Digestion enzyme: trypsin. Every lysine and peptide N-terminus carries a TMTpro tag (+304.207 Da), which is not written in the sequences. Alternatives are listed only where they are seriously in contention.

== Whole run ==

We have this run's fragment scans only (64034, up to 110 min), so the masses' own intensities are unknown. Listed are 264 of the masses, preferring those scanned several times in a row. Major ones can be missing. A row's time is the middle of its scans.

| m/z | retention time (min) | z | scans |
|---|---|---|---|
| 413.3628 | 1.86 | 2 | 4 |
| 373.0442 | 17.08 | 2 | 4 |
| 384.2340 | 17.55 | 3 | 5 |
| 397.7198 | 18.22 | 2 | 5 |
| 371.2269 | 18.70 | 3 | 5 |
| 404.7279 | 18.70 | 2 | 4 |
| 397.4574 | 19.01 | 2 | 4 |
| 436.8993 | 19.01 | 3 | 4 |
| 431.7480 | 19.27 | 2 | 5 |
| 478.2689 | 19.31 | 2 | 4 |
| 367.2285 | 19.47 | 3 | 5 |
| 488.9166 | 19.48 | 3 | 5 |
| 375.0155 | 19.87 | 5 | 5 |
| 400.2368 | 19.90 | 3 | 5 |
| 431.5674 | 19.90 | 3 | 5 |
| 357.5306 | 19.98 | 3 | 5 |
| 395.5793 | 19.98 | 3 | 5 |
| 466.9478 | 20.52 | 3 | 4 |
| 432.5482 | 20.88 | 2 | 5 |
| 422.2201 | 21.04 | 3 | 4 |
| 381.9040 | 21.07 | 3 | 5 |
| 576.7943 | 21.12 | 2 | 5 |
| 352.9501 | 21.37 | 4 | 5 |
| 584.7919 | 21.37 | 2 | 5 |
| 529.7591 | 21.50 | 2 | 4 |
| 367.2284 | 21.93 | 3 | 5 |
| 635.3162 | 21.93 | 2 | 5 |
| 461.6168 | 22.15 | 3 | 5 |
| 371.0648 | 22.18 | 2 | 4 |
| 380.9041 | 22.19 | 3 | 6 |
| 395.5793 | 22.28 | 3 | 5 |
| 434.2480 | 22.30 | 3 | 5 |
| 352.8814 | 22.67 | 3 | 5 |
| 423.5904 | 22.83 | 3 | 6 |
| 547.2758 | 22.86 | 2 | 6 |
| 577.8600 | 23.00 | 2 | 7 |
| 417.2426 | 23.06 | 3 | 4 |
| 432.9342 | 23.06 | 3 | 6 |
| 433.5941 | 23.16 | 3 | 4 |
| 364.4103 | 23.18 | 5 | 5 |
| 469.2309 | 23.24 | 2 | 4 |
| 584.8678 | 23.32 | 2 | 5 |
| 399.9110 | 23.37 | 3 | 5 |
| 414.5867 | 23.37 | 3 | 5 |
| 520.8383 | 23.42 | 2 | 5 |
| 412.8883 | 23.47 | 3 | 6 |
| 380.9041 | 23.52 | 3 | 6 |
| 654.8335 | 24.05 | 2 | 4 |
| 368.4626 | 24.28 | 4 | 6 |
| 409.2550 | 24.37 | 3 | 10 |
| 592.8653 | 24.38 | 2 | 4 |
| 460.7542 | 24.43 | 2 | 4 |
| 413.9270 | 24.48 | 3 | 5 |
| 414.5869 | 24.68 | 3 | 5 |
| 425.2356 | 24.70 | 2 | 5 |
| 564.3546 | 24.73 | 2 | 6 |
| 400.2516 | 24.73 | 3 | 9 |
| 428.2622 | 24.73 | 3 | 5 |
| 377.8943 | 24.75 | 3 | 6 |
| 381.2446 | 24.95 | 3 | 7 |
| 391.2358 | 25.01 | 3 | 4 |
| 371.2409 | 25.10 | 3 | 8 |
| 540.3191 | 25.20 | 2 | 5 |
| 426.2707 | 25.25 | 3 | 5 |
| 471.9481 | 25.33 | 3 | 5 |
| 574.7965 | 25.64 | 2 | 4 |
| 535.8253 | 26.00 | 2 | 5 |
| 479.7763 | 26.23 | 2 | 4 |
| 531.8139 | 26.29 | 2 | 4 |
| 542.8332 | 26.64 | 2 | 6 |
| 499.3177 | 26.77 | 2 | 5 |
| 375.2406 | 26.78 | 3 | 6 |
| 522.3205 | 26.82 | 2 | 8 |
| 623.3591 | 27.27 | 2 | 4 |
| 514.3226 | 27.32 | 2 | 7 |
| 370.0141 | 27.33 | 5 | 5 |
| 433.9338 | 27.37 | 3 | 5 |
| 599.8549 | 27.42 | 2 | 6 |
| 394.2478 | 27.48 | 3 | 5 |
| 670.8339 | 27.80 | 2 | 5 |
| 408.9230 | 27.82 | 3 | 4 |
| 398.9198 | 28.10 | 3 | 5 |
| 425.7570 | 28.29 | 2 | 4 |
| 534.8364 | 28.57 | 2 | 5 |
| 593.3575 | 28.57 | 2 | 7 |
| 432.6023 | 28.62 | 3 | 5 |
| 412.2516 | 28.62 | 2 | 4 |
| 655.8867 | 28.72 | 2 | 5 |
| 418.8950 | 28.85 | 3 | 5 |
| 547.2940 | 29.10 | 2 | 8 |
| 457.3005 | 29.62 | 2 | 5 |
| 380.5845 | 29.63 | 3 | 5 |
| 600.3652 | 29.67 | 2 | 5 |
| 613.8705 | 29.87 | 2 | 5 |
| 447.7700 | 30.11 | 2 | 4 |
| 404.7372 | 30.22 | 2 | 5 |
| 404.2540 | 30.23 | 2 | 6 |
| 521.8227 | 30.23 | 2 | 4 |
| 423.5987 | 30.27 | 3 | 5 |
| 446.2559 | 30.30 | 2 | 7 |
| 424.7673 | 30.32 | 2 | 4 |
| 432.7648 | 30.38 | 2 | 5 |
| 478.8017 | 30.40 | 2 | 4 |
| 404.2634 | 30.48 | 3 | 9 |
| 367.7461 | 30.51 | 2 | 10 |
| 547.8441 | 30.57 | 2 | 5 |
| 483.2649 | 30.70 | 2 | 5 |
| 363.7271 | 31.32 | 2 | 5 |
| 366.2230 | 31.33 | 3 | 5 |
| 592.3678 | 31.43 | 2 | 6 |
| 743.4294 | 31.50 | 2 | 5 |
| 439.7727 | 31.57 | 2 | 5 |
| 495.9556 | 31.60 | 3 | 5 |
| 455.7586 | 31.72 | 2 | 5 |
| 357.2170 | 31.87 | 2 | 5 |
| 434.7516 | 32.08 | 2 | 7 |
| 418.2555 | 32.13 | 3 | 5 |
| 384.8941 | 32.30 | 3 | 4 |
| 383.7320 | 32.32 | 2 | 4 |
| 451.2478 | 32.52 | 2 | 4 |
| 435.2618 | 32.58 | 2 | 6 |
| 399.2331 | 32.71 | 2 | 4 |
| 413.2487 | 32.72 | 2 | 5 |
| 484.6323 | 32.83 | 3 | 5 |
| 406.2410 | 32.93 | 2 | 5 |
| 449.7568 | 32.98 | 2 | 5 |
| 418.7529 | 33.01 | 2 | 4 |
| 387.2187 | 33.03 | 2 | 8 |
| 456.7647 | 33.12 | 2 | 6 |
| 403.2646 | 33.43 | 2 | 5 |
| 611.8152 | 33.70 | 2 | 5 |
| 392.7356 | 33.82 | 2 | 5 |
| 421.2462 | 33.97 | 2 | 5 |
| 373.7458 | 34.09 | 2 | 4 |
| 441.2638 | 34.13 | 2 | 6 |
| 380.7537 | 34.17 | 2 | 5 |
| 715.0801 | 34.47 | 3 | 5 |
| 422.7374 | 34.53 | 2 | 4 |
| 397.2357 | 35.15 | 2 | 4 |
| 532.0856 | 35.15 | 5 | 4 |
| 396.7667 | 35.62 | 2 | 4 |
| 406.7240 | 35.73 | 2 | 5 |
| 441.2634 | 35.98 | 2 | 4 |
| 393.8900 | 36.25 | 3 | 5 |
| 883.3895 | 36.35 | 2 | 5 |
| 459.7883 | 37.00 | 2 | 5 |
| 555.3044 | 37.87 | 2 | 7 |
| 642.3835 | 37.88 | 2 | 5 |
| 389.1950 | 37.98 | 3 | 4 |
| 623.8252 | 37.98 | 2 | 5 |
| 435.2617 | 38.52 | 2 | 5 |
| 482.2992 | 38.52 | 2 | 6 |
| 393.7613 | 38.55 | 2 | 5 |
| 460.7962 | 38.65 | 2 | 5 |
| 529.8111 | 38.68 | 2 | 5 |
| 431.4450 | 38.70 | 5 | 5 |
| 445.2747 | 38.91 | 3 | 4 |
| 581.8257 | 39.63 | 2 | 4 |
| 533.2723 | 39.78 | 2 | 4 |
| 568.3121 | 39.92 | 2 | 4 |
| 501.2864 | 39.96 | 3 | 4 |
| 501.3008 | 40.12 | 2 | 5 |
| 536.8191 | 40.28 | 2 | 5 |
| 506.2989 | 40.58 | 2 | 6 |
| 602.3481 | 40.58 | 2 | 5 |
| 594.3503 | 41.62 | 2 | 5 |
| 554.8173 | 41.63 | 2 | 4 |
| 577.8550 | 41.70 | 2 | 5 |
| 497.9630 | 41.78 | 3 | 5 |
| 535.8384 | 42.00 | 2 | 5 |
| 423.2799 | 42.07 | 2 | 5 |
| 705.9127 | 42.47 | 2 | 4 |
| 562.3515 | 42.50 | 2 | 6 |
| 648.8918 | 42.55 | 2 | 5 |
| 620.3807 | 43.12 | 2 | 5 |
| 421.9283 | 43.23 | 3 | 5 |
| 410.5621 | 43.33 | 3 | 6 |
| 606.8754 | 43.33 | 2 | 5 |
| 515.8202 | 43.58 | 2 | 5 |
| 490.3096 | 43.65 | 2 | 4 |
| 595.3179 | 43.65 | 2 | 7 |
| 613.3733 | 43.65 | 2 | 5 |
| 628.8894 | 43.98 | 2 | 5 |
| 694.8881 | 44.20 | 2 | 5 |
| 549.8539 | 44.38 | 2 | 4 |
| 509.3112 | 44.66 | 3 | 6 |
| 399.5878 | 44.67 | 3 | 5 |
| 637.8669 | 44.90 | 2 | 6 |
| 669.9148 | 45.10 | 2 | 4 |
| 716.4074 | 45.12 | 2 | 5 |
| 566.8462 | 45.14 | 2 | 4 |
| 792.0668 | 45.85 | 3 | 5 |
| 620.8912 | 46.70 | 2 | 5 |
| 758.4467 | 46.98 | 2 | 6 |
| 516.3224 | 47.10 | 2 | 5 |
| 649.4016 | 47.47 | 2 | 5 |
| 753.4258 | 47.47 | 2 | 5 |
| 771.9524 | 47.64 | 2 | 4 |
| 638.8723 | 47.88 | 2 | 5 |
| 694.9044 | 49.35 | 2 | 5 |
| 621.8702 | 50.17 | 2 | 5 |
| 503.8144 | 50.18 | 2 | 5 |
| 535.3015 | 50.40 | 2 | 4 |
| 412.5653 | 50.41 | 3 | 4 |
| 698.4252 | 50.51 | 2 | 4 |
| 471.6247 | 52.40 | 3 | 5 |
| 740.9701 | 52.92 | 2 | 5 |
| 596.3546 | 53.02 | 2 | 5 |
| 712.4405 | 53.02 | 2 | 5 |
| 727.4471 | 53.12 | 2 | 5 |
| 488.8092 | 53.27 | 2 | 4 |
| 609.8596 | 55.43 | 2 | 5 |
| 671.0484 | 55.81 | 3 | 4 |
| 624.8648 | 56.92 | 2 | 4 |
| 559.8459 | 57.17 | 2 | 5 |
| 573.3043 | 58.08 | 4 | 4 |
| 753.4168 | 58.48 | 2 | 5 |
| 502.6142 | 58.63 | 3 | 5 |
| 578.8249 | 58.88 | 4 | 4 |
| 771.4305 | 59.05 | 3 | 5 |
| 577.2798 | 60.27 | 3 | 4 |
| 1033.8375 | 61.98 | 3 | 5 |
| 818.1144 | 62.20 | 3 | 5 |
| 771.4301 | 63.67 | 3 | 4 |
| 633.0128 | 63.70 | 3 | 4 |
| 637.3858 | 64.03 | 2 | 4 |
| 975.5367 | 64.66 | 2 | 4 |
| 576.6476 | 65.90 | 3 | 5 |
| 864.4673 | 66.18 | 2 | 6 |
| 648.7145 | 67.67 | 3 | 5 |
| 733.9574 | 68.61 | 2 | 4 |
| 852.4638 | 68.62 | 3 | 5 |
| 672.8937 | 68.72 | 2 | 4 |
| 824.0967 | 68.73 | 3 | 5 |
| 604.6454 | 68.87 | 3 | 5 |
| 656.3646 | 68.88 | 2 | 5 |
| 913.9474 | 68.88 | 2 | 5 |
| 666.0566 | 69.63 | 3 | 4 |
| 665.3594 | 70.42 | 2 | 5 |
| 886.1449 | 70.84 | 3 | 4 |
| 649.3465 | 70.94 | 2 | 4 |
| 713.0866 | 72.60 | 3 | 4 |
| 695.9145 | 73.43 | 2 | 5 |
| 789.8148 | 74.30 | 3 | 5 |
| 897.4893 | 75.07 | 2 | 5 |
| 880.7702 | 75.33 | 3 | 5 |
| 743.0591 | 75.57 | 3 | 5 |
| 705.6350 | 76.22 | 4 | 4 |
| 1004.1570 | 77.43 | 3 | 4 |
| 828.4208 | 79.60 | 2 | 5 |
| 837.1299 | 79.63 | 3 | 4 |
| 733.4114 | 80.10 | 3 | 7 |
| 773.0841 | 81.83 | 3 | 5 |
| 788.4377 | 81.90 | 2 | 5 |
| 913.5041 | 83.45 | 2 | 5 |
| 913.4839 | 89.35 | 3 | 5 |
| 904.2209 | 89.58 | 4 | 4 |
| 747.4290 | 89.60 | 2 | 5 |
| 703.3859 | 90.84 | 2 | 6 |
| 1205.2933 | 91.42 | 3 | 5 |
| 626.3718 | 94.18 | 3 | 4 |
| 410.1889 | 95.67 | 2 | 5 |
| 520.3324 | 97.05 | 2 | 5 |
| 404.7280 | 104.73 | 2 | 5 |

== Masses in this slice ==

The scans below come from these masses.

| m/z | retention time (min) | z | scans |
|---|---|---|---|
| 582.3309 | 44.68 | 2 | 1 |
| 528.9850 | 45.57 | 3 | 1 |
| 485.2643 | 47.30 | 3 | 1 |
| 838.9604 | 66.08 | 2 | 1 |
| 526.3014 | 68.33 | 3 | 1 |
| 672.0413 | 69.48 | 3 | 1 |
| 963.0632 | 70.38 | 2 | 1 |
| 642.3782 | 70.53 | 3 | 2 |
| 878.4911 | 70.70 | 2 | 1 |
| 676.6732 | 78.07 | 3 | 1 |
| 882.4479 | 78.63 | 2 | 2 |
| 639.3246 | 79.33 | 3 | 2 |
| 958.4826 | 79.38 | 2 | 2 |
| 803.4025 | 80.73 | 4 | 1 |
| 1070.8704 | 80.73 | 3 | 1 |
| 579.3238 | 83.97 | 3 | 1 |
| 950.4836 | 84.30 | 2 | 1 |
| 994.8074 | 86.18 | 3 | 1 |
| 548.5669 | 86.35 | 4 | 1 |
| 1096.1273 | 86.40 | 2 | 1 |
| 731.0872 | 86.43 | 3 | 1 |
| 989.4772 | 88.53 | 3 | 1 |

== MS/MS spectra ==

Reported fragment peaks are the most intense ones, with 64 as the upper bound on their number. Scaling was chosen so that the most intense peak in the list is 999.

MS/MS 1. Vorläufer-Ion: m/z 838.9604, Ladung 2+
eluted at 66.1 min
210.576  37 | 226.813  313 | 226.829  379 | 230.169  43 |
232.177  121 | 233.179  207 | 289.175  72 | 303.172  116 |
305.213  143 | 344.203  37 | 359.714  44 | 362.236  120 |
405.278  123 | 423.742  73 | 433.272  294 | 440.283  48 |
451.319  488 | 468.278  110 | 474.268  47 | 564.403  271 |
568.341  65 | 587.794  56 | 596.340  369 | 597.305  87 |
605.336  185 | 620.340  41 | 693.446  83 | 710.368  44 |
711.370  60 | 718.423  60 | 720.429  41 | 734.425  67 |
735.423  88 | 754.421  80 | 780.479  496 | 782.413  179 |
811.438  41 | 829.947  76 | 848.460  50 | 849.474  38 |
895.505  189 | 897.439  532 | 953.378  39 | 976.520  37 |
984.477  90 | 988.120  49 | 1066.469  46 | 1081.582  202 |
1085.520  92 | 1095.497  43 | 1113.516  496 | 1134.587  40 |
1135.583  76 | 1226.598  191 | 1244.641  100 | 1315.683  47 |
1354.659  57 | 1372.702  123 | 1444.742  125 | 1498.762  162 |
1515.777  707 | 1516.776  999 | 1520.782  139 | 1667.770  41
Rank 1: GAYWDSEIK 0.99
Annotated peaks: 451.32: y1, 564.40: y2, 693.45: y3, 780.48: y4, 895.51: y5, 1081.58: y6, 1244.64: y7, 1315.68: y8, 362.24: b1, 433.27: b2, 596.34: b3, 782.41: b4, 897.44: b5, 984.48: b6, 1113.52: b7, 1226.60: b8, 1095.50: b7-H2O, 405.28: a2, 568.34: a3, 754.42: a4, 1085.52: a7, 829.95: prec-H2O^2, 305.21: tag ion
Probable second peptide in the scan: YHIQTEDWGTQNPYLVSR [z=3] - 605.34: b2, 718.42: b3, 848.46: y7, 976.52: y8, 1134.59: y10

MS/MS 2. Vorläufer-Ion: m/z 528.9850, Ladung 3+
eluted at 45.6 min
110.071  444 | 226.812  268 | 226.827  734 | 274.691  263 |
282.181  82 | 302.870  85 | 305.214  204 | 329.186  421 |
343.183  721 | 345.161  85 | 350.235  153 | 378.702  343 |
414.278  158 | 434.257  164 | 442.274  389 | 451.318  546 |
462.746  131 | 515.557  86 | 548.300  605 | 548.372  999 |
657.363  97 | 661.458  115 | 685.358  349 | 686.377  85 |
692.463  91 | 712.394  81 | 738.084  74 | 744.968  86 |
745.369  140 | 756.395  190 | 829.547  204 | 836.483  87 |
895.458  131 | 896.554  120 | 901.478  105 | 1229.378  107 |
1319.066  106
Rank 1: Q[+0.9840]NHAPALPK 0.95
Annotated peaks: 451.32: y1, 548.37: y2, 274.69: y2^2, 661.46: y3, 829.55: y5, 434.26: b1, 548.30: b2, 685.36: b3, 343.18: b3^2, 756.40: b4, 378.70: b4^2, 462.75: b6^2, 657.36: a3, 282.18: PAL internal, 110.07: imm. H, 305.21: tag ion

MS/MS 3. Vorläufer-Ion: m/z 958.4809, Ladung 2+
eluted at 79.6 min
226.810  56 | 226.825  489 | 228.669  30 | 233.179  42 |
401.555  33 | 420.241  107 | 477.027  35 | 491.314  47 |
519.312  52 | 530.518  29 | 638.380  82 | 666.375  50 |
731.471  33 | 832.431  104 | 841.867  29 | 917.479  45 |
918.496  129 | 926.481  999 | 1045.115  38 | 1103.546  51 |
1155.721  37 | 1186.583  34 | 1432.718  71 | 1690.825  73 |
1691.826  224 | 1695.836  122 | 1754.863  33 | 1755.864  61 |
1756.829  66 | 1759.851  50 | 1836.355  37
Rank 1: DVFM[+15.9949]GVDELQVGMR 0.90
Annotated peaks: 832.43: y7, 1103.55: y10, 420.24: b1, 519.31: b2, 666.38: b3, 1186.58: y11-CH4SO, 1432.72: y13-CH4SO, 491.31: a2, 638.38: a3, 926.48: prec-CH4SO^2

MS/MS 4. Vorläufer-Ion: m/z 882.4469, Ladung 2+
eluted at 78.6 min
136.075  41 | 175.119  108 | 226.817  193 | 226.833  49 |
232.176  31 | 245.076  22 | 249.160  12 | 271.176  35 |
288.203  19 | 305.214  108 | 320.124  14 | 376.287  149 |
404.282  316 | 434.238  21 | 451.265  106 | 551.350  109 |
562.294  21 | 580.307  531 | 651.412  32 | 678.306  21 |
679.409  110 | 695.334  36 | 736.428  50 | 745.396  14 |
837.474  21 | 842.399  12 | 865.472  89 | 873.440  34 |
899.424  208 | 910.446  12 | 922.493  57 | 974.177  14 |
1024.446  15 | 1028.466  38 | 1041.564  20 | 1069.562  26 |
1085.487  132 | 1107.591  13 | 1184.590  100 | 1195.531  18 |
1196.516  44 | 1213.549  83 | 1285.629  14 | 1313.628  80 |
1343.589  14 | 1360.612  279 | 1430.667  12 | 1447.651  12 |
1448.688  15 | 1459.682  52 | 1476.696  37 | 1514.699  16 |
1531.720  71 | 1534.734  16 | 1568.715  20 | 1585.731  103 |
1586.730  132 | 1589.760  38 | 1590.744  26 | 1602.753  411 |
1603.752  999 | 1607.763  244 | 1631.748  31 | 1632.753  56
Rank 1: VFQGEGFDEYLR 0.99
Annotated peaks: 175.12: y1, 288.20: y2, 451.27: y3, 580.31: y4, 695.33: y5, 842.40: y6, 899.42: y7, 1028.47: y8, 1085.49: y9, 1213.55: y10, 1360.61: y11, 404.28: b1, 551.35: b2, 679.41: b3, 736.43: b4, 865.47: b5, 922.49: b6, 1069.56: b7, 1184.59: b8, 1313.63: b9, 1476.70: b10, 271.18: y2-NH3, 434.24: y3-NH3, 562.29: y4-H2O, 678.31: y5-NH3, 1195.53: y10-H2O, 1196.52: y10-NH3, 1343.59: y11-NH3, 376.29: a1, 651.41: a3, 837.47: a5, 1041.56: a7, 1285.63: a9, 1448.69: a10, 873.44: prec-H2O^2, 245.08: DE internal, 320.12: GFD internal, 136.08: imm. Y, 305.21: tag ion

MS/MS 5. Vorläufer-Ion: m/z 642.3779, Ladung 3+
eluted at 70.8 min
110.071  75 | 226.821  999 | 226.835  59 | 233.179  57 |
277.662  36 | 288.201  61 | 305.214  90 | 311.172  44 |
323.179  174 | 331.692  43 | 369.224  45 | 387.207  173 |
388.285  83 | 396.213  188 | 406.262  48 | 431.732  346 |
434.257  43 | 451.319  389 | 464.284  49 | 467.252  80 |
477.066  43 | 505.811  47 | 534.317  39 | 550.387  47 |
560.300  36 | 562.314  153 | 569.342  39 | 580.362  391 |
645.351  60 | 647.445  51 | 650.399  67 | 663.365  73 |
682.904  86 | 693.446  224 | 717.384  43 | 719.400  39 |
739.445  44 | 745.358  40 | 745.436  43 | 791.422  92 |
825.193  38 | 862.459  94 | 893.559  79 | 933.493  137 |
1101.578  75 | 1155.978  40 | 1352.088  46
Rank 1: EQTQAAVSLLEK 0.99
Annotated peaks: 451.32: y1, 580.36: y2, 693.45: y3, 893.56: y5, 434.26: b1, 562.31: b2, 663.37: b3, 791.42: b4, 862.46: b5, 933.49: b6, 645.35: b3-H2O, 1101.58: b8-H2O, 406.26: a1, 534.32: a2, 305.21: tag ion

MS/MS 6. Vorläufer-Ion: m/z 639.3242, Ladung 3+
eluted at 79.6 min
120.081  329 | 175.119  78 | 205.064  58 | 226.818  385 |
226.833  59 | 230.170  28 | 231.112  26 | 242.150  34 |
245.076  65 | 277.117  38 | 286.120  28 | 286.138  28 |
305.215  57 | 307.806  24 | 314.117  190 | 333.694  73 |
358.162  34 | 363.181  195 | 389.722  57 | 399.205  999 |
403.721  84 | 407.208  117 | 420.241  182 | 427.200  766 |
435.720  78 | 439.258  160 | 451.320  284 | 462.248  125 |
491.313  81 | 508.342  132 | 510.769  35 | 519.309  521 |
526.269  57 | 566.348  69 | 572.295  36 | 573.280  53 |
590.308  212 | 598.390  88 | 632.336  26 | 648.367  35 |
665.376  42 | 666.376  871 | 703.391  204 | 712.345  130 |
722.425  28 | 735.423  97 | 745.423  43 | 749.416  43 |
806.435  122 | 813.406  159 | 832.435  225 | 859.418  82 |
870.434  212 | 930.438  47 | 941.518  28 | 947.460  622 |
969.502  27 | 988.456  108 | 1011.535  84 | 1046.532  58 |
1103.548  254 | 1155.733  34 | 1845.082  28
Same neutral mass as scan 3, at another charge and at about the same time. The peaks in common include scan 3's b1, b2, b3, y7 and y10.
Rank 1: DVFM[+15.9949]GVDELQVGMR 0.99
Annotated peaks: 175.12: y1, 363.18: y3, 462.25: y4, 590.31: y5, 703.39: y6, 832.44: y7, 947.46: y8, 1046.53: y9, 1103.55: y10, 420.24: b1, 519.31: b2, 666.38: b3, 813.41: b4, 870.43: b5, 969.50: b6, 573.28: y5-NH3, 930.44: y8-NH3, 648.37: b3-H2O, 749.42: b4-CH4SO, 806.44: b5-CH4SO, 491.31: a2, 205.06: M[+15.9949]G internal, 242.15: LQ internal, 245.08: DE internal, 358.16: DEL internal, 120.08: imm. F, 305.22: tag ion

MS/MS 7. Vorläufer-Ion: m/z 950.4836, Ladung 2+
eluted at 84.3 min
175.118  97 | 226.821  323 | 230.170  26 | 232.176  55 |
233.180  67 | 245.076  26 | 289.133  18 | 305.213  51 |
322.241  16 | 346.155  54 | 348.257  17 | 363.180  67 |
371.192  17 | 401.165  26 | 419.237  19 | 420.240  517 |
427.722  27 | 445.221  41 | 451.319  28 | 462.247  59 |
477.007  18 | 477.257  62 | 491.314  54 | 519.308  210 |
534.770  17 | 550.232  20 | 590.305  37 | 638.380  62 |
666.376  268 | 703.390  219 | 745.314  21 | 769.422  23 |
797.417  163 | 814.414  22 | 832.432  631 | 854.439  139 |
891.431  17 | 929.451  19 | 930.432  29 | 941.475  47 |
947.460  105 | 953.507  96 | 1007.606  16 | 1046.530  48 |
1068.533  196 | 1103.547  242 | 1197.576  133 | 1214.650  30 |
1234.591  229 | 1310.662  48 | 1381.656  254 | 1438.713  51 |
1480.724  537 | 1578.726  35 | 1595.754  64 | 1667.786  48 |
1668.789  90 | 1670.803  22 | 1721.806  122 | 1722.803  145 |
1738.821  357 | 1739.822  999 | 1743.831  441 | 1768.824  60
Relative to scan 3, this peptide measures about 15.99 Da lighter. Shared peaks include that scan's b1, b2, b3, y7 and y10.
Rank 1: DVFMGVDELQVGMR 0.99
Annotated peaks: 175.12: y1, 363.18: y3, 462.25: y4, 590.31: y5, 703.39: y6, 832.43: y7, 947.46: y8, 1046.53: y9, 1103.55: y10, 1234.59: y11, 1381.66: y12, 1480.72: y13, 420.24: b1, 519.31: b2, 666.38: b3, 797.42: b4, 854.44: b5, 953.51: b6, 1068.53: b7, 1197.58: b8, 1310.66: b9, 1438.71: b10, 289.13: y2-NH3, 346.16: y3-NH3, 445.22: y4-NH3, 814.41: y7-H2O, 929.45: y8-H2O, 930.43: y8-NH3, 491.31: a2, 638.38: a3, 769.42: a4, 941.48: prec-H2O^2, 245.08: DE internal, 371.19: ELQ internal, 401.17: GVDE internal, 305.21: tag ion

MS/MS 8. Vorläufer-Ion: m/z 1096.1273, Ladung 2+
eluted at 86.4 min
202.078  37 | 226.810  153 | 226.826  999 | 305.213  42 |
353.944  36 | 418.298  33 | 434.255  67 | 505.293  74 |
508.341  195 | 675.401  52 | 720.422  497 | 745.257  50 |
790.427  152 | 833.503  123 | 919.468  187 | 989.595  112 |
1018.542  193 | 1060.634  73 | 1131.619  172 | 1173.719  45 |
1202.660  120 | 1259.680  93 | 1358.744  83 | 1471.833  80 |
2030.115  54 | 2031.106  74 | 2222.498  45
Rank 1: EAGIDEVIAGVLPDGK 0.99
Annotated peaks: 508.34: y2, 720.42: y4, 833.50: y5, 989.60: y7, 1060.63: y8, 1173.72: y9, 434.26: b1, 505.29: b2, 675.40: b4, 790.43: b5, 919.47: b6, 1018.54: b7, 1131.62: b8, 1202.66: b9, 1259.68: b10, 1358.74: b11, 1471.83: b12, 305.21: tag ion

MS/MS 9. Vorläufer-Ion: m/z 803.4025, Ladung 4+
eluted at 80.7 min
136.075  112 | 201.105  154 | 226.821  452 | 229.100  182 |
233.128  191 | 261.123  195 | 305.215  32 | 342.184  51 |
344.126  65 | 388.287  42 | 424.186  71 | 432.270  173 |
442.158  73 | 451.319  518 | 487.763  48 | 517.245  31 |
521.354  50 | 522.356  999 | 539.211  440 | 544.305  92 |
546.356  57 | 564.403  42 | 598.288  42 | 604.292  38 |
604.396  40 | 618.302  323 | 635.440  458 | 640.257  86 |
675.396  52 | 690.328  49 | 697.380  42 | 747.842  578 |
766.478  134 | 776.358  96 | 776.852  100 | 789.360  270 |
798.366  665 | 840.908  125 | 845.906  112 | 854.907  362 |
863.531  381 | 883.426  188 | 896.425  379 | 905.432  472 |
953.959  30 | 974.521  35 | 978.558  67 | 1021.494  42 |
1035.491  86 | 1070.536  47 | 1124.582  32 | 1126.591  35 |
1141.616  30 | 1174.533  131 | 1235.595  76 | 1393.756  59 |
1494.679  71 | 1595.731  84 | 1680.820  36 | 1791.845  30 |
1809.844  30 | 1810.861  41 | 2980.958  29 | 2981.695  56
Rank 1: RYEYGFDSGDTITPYYDPMIAK 0.99
Annotated peaks: 451.32: y1, 522.36: y2, 635.44: y3, 766.48: y4, 863.53: y5, 432.27: y5^2, 978.56: y6, 1141.62: y7, 1235.60: b7, 618.30: b7^2, 690.33: b9^2, 1494.68: b10, 747.84: b10^2, 1595.73: b11, 798.37: b11^2, 854.91: b12^2, 1809.84: b13, 905.43: b13^2, 953.96: b14^2, 1035.49: b15^2, 1174.53: b17^2, 789.36: b11-H2O^2, 845.91: b12-H2O^2, 1791.85: b13-H2O, 896.43: b13-H2O^2, 201.11: PM-CO internal, 229.10: PM internal, 233.13: PY-CO internal, 261.12: PY internal, 342.18: PMI internal, 344.13: DPM internal, 424.19: PYY internal, 442.16: YYD internal, 539.21: PYYD internal, 136.08: imm. Y, 305.22: tag ion, 1810.86: b13+i

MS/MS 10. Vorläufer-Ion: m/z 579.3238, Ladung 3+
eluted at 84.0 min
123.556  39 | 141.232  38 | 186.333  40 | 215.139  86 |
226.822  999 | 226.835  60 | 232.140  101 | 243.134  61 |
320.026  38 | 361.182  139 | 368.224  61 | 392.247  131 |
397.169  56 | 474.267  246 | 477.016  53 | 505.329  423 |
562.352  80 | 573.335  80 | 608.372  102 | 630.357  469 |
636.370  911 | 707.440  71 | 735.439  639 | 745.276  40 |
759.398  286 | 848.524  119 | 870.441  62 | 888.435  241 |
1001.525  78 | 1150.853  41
Rank 1: SLMVLEEGVIEGR 0.99
Annotated peaks: 232.14: y2, 361.18: y3, 474.27: y4, 573.34: y5, 630.36: y6, 759.40: y7, 888.44: y8, 1001.53: y9, 392.25: b1, 505.33: b2, 636.37: b3, 735.44: b4, 848.52: b5, 608.37: a3, 707.44: a4, 215.14: LE-CO internal, 243.13: LE internal

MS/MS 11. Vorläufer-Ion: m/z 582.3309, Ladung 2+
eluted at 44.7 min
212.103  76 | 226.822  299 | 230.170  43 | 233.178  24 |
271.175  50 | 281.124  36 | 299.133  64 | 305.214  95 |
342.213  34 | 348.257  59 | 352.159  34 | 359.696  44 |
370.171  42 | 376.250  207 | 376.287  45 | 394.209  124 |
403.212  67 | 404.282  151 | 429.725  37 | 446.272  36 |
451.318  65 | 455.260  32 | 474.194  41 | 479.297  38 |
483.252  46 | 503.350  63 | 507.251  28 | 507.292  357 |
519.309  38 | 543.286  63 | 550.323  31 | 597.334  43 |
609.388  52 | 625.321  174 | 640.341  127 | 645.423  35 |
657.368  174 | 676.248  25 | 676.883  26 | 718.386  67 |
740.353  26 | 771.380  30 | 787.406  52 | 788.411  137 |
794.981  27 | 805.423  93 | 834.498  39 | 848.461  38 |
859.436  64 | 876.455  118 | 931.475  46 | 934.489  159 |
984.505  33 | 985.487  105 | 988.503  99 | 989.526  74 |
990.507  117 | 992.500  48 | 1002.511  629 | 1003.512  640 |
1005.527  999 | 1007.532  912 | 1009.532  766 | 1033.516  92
Rank 1: AMPNSALR 0.99
Annotated peaks: 446.27: y4, 657.37: y6, 788.41: y7, 376.25: b1, 507.29: b2, 718.39: b4, 805.42: b5, 876.46: b6, 271.18: y2-NH3, 342.21: y3-NH3, 543.29: y5-NH3, 640.34: y6-NH3, 771.38: y7-NH3, 787.41: b5-H2O, 859.44: b6-NH3, 348.26: a1, 479.30: a2, 848.46: a6, 281.12: PNS-H2O internal, 299.13: PNS internal, 370.17: PNSA internal, 483.25: PNSAL internal, 305.21: tag ion

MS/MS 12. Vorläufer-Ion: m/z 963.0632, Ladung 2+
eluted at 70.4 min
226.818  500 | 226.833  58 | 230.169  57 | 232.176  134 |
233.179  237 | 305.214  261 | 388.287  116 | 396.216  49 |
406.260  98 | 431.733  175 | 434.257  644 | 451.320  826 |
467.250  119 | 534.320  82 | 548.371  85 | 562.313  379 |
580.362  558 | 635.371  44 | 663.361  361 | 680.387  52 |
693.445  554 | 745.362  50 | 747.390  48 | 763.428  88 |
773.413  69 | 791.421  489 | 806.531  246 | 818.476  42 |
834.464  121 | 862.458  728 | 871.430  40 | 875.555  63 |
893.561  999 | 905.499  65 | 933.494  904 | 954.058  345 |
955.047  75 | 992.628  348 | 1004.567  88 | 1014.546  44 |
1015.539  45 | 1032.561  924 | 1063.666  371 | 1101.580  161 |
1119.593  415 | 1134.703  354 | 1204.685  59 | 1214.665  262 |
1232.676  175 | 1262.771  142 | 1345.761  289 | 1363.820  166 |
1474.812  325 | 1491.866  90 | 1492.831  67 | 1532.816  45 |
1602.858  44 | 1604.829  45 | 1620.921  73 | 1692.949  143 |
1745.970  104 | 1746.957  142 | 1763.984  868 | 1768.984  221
Same neutral mass as scan 5, at another charge and at about the same time. The peaks in common include scan 5's b3, b4, b5, b6, y1, y2, y3 and y5.
Rank 1: EQTQAAVSLLEK 0.99
Annotated peaks: 451.32: y1, 580.36: y2, 693.45: y3, 806.53: y4, 893.56: y5, 992.63: y6, 1063.67: y7, 1134.70: y8, 1262.77: y9, 1363.82: y10, 1491.87: y11, 434.26: b1, 562.31: b2, 663.36: b3, 791.42: b4, 862.46: b5, 933.49: b6, 1032.56: b7, 1119.59: b8, 1232.68: b9, 1345.76: b10, 1474.81: b11, 875.56: y5-H2O, 773.41: b4-H2O, 1014.55: b7-H2O, 1015.54: b7-NH3, 1101.58: b8-H2O, 1214.67: b9-H2O, 406.26: a1, 534.32: a2, 635.37: a3, 763.43: a4, 834.46: a5, 905.50: a6, 1004.57: a7, 1204.69: a9, 954.06: prec-H2O^2, 305.21: tag ion

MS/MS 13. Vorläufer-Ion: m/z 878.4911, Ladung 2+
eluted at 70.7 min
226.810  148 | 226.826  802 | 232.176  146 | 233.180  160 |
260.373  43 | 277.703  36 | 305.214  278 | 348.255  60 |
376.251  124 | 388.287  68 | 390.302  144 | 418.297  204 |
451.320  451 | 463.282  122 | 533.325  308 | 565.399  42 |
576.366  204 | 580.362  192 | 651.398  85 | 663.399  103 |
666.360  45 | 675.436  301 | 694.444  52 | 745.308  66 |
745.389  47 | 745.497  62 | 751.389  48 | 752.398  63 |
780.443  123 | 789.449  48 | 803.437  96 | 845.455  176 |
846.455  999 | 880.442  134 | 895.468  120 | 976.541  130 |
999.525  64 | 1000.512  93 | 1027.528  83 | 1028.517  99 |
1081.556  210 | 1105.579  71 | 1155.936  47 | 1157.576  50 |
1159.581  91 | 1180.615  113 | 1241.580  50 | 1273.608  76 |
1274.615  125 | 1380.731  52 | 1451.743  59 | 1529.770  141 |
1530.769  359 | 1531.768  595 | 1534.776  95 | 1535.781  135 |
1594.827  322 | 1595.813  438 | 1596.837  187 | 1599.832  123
Rank 1: ASLVWDEAQ[+0.9840]K 0.99
Annotated peaks: 451.32: y1, 580.36: y2, 651.40: y3, 780.44: y4, 895.47: y5, 1081.56: y6, 1180.62: y7, 1380.73: y9, 376.25: b1, 463.28: b2, 576.37: b3, 675.44: b4, 976.54: b6, 1105.58: b7, 348.26: a1, 305.21: tag ion

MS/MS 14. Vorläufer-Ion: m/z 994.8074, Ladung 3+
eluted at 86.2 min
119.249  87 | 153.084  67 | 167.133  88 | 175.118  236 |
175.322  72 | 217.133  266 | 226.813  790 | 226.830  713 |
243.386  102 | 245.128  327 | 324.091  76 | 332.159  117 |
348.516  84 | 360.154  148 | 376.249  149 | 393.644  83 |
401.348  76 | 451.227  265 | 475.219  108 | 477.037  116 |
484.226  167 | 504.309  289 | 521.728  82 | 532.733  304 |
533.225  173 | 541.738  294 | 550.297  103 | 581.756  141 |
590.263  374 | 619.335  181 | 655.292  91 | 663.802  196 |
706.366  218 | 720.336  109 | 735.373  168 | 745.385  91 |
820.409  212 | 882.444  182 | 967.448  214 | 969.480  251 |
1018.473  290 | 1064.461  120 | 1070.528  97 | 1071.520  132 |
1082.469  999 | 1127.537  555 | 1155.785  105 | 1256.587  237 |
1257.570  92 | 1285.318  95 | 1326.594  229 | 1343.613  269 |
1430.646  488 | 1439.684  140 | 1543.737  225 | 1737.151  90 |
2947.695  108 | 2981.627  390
Rank 1: AQDSNM[+15.9949]DPFIISSEGTSFANVFER 0.99
Annotated peaks: 175.12: y1, 451.23: y3, 550.30: y4, 735.37: y6, 882.44: y7, 969.48: y8, 1070.53: y9, 1127.54: y10, 1256.59: y11, 1343.61: y12, 1430.65: y13, 1543.74: y14, 376.25: b1, 504.31: b2, 619.34: b3, 706.37: b4, 820.41: b5, 967.45: b6, 1082.47: b7, 1326.59: b9, 1439.68: b10, 663.80: y12-NH3^2, 1018.47: b7-CH4SO, 1064.46: b7-H2O, 217.13: PF-CO internal, 245.13: PF internal, 360.15: DPF internal

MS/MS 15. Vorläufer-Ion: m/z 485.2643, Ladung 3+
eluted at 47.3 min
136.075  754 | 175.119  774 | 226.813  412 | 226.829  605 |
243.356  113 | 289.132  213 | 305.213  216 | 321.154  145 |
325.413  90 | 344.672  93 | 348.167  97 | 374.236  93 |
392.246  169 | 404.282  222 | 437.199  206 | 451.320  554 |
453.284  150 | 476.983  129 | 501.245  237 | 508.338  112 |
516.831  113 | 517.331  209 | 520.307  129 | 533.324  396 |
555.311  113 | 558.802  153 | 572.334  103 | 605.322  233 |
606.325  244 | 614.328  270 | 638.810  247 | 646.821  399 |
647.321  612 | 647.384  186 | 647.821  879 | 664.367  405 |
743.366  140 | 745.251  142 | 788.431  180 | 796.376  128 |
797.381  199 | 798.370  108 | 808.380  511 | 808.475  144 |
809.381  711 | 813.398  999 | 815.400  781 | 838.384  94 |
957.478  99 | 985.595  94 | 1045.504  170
Rank 1: SYRELYYR 0.99
Annotated peaks: 175.12: y1, 501.25: y3, 614.33: y4, 743.37: y5, 392.25: b1, 555.31: b2, 558.80: b6^2, 321.15: y2-NH3, 1045.50: y7-NH3, 136.08: imm. Y, 305.21: tag ion

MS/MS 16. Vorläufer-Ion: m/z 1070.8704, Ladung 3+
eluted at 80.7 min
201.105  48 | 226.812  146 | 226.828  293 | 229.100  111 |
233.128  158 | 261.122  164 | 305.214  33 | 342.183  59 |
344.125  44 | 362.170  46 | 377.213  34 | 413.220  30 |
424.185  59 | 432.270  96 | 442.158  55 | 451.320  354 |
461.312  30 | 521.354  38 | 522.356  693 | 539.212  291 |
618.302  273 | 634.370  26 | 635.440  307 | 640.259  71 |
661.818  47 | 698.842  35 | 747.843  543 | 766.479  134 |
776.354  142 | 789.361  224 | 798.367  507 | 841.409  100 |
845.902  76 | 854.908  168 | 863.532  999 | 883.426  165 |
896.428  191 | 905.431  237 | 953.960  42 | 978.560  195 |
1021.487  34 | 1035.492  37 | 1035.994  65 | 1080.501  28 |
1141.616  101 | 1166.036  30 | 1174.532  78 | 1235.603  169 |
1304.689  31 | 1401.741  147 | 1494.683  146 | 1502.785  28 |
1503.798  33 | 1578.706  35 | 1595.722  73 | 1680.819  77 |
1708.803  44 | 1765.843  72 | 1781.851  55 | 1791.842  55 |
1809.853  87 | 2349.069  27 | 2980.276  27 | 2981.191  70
Same neutral mass as scan 9, in a different charge state and at about the same time. The peaks in common include that scan's y1, y2, y3, y4, y5, y5^2, y6 and y7.
Rank 1: RYEYGFDSGDTITPYYDPMIAK 0.99
Annotated peaks: 451.32: y1, 522.36: y2, 635.44: y3, 766.48: y4, 863.53: y5, 432.27: y5^2, 978.56: y6, 1141.62: y7, 1304.69: y8, 1401.74: y9, 1502.79: y10, 461.31: b1, 377.21: b3^2, 1235.60: b7, 618.30: b7^2, 661.82: b8^2, 1494.68: b10, 747.84: b10^2, 1595.72: b11, 798.37: b11^2, 1708.80: b12, 854.91: b12^2, 1809.85: b13, 905.43: b13^2, 953.96: b14^2, 1035.49: b15^2, 1174.53: b17^2, 1578.71: b11-NH3, 789.36: b11-H2O^2, 845.90: b12-H2O^2, 1791.84: b13-H2O, 896.43: b13-H2O^2, 1680.82: a12, 1781.85: a13, 201.11: PM-CO internal, 229.10: PM internal, 233.13: PY-CO internal, 261.12: PY internal, 342.18: PMI internal, 344.13: DPM internal, 362.17: TPY internal, 413.22: PMIA internal, 424.19: PYY internal, 442.16: YYD internal, 539.21: PYYD internal, 305.21: tag ion, 1035.99: b15^2+i, 1503.80: y10+i

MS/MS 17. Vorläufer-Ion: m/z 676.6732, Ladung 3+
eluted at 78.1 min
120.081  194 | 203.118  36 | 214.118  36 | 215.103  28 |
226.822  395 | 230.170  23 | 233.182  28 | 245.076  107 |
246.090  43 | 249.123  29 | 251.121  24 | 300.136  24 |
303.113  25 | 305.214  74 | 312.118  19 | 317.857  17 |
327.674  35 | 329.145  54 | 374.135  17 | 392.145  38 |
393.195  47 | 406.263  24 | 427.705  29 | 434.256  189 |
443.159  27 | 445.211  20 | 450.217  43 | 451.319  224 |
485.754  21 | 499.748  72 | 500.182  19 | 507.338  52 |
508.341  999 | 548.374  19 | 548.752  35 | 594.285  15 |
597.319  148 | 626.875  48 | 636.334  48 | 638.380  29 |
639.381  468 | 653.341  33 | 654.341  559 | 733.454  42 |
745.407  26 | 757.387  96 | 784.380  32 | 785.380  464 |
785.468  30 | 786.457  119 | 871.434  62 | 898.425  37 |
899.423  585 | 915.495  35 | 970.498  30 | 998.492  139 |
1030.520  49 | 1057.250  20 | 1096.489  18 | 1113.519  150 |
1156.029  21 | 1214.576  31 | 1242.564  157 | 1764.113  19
Rank 1: EYGMNVDEFMGK 0.99
Annotated peaks: 451.32: y1, 508.34: y2, 639.38: y3, 786.46: y4, 915.50: y5, 1030.52: y6, 434.26: b1, 597.32: b2, 654.34: b3, 785.38: b4, 899.42: b5, 998.49: b6, 1113.52: b7, 1242.56: b8, 636.33: b3-H2O, 1096.49: b7-NH3, 406.26: a1, 757.39: a4, 871.43: a5, 970.50: a6, 214.12: NV internal, 215.10: VD internal, 245.08: DE internal, 246.09: MN internal, 303.11: GMN internal, 329.15: NVD internal, 374.14: DEF-H2O internal, 392.15: DEF internal, 120.08: imm. F, 305.21: tag ion

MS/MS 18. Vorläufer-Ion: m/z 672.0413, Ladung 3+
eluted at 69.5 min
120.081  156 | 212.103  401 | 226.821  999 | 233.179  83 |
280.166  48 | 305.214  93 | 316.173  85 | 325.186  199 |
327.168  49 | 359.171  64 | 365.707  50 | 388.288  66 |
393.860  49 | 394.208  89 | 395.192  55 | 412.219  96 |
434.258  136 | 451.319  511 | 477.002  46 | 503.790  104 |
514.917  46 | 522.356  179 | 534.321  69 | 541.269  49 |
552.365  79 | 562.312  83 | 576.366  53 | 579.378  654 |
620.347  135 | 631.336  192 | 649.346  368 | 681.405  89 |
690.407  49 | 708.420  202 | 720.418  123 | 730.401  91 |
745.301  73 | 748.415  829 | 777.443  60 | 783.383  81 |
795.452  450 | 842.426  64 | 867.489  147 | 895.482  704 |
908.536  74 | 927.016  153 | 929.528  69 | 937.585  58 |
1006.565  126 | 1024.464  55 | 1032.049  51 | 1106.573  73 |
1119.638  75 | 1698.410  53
Rank 1: EQSVFPNLSEGAK 0.99
Annotated peaks: 451.32: y1, 522.36: y2, 579.38: y3, 708.42: y4, 795.45: y5, 908.54: y6, 1119.64: y8, 434.26: b1, 562.31: b2, 649.35: b3, 748.42: b4, 895.48: b5, 1106.57: b7, 690.41: y4-H2O, 777.44: y5-H2O, 631.34: b3-H2O, 730.40: b4-H2O, 534.32: a2, 720.42: a4, 867.49: a5, 212.10: PN internal, 325.19: PNL internal, 359.17: FPN internal, 412.22: PNLS internal, 120.08: imm. F, 305.21: tag ion

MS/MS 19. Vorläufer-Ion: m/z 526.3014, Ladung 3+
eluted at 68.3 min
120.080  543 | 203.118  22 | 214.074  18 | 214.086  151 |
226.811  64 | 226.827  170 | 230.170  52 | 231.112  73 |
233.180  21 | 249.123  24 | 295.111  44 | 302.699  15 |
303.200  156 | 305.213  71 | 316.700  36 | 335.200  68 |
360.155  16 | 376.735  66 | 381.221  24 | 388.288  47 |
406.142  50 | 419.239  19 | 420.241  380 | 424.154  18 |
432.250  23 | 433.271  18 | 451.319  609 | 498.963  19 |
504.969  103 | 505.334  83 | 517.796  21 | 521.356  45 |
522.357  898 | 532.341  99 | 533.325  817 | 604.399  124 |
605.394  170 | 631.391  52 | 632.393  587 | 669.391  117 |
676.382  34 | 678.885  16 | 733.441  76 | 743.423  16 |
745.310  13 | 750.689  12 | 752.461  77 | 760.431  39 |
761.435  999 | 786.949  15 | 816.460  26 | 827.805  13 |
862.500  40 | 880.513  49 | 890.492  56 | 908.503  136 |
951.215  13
Rank 1: DLVEFM[+15.9949]AK 0.99
Annotated peaks: 451.32: y1, 522.36: y2, 669.39: y3, 335.20: y3^2, 816.46: y4, 420.24: b1, 533.33: b2, 632.39: b3, 761.44: b4, 908.50: b5, 605.39: y3-CH4SO, 303.20: y3-CH4SO^2, 752.46: y4-CH4SO, 743.42: b4-H2O, 890.49: b5-H2O, 505.33: a2, 604.40: a3, 733.44: a4, 880.51: a5, 504.97: prec-CH4SO^3, 295.11: FM[+15.9949] internal, 406.14: EFM[+15.9949]-H2O internal, 424.15: EFM[+15.9949] internal, 120.08: imm. F, 305.21: tag ion

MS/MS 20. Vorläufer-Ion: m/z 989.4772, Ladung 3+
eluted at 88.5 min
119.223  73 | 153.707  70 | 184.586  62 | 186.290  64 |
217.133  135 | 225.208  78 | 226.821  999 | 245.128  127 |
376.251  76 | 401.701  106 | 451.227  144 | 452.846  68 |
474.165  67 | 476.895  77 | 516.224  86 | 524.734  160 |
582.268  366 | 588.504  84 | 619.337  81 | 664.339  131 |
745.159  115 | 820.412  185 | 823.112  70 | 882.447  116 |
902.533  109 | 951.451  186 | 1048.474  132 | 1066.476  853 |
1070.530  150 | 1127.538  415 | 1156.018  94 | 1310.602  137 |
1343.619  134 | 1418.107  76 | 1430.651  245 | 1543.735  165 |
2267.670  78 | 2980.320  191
Compared with scan 14, the neutral mass is about 15.99 Da lighter. Shared peaks include that scan's b5, y3, y7, y9, y10, y12, y13 and y14. Shifted by that mass: scan 14's b6 to 951.45, b7 to 1066.48, b9 to 1310.60.
Rank 1: AQDSNMDPFIISSEGTSFANVFER 0.99
Annotated peaks: 451.23: y3, 664.34: y5, 882.45: y7, 1070.53: y9, 1127.54: y10, 1343.62: y12, 1430.65: y13, 1543.74: y14, 376.25: b1, 619.34: b3, 820.41: b5, 951.45: b6, 1066.48: b7, 1310.60: b9, 1048.47: b7-H2O, 217.13: PF-CO internal, 245.13: PF internal

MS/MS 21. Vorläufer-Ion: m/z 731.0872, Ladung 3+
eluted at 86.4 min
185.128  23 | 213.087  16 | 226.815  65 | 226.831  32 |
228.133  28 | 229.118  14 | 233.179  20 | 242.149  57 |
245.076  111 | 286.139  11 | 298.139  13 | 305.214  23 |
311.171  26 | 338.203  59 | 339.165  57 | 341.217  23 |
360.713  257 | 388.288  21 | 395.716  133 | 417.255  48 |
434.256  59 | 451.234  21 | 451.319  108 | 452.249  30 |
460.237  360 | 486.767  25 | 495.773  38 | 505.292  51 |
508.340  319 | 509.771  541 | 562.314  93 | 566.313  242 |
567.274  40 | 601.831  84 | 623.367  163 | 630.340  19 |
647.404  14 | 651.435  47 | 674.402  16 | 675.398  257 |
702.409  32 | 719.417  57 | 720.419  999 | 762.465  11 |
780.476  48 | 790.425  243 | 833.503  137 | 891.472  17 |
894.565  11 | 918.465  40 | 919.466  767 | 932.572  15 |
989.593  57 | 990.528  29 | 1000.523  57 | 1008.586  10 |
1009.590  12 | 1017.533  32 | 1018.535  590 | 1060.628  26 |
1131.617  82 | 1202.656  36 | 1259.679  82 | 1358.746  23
The same neutral mass as scan 8, at another charge and at about the same time. The peaks in common include that scan's b9, b10, b11, y2, y4, y5, y7 and y8.
Rank 1: EAGIDEVIAGVLPDGK 0.99
Annotated peaks: 451.32: y1, 508.34: y2, 623.37: y3, 720.42: y4, 360.71: y4^2, 833.50: y5, 417.26: y5^2, 932.57: y6, 989.59: y7, 1060.63: y8, 434.26: b1, 505.29: b2, 562.31: b3, 675.40: b4, 790.43: b5, 919.47: b6, 1018.54: b7, 1131.62: b8, 1202.66: b9, 1259.68: b10, 1358.75: b11, 702.41: y4-H2O, 1000.52: b7-H2O, 647.40: a4, 891.47: a6, 185.13: IA internal, 213.09: PD internal, 228.13: AGV internal, 229.12: ID internal, 242.15: AGI internal, 245.08: DE internal, 286.14: GID internal, 341.22: VIAG internal, 305.21: tag ion

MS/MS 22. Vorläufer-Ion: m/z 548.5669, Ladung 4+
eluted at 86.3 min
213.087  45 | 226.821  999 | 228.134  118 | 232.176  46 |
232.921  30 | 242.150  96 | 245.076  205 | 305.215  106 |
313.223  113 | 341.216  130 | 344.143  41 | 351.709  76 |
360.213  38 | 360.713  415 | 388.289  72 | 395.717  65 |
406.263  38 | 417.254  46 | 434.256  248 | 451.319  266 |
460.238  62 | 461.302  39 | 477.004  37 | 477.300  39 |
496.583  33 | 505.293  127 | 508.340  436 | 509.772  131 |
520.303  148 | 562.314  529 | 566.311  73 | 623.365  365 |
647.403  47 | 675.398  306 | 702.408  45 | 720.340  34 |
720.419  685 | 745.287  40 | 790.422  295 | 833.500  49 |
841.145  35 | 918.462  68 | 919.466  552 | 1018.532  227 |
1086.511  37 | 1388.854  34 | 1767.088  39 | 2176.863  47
The same neutral mass as scan 21, at another charge and at about the same time. Shared peaks include scan 21's b7, y1, y2, y3, y4, y4^2, y5 and y5^2.
Rank 1: EAGIDEVIAGVLPDGK 0.99
Annotated peaks: 451.32: y1, 508.34: y2, 623.37: y3, 720.42: y4, 360.71: y4^2, 833.50: y5, 417.25: y5^2, 434.26: b1, 505.29: b2, 562.31: b3, 675.40: b4, 790.42: b5, 919.47: b6, 1018.53: b7, 702.41: y4-H2O, 351.71: y4-H2O^2, 406.26: a1, 477.30: a2, 647.40: a4, 213.09: PD internal, 228.13: AGV internal, 242.15: AGI internal, 245.08: DE internal, 341.22: VIAG internal, 344.14: DEV internal, 305.22: tag ion

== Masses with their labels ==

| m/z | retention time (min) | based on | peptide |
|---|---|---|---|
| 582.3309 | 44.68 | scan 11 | AMPNSALR |
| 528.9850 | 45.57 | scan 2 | Q[+0.9840]NHAPALPK |
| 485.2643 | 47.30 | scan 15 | SYRELYYR |
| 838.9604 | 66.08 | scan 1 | GAYWDSEIK |
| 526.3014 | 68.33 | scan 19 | DLVEFM[+15.9949]AK |
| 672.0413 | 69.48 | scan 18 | EQSVFPNLSEGAK |
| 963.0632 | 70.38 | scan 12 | EQTQAAVSLLEK |
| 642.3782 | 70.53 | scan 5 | EQTQAAVSLLEK |
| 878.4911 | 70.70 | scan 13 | ASLVWDEAQ[+0.9840]K |
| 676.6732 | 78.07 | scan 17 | EYGMNVDEFMGK |
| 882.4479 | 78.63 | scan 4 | VFQGEGFDEYLR |
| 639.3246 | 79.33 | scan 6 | DVFM[+15.9949]GVDELQVGMR |
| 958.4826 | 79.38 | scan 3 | DVFM[+15.9949]GVDELQVGMR |
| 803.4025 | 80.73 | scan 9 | RYEYGFDSGDTITPYYDPMIAK |
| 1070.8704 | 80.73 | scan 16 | RYEYGFDSGDTITPYYDPMIAK |
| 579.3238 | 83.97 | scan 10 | SLMVLEEGVIEGR |
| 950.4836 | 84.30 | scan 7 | DVFMGVDELQVGMR |
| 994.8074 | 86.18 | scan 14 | AQDSNM[+15.9949]DPFIISSEGTSFANVFER |
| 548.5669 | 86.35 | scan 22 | EAGIDEVIAGVLPDGK |
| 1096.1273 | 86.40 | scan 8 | EAGIDEVIAGVLPDGK |
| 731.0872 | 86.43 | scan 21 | EAGIDEVIAGVLPDGK |
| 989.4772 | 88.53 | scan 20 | AQDSNMDPFIISSEGTSFANVFER |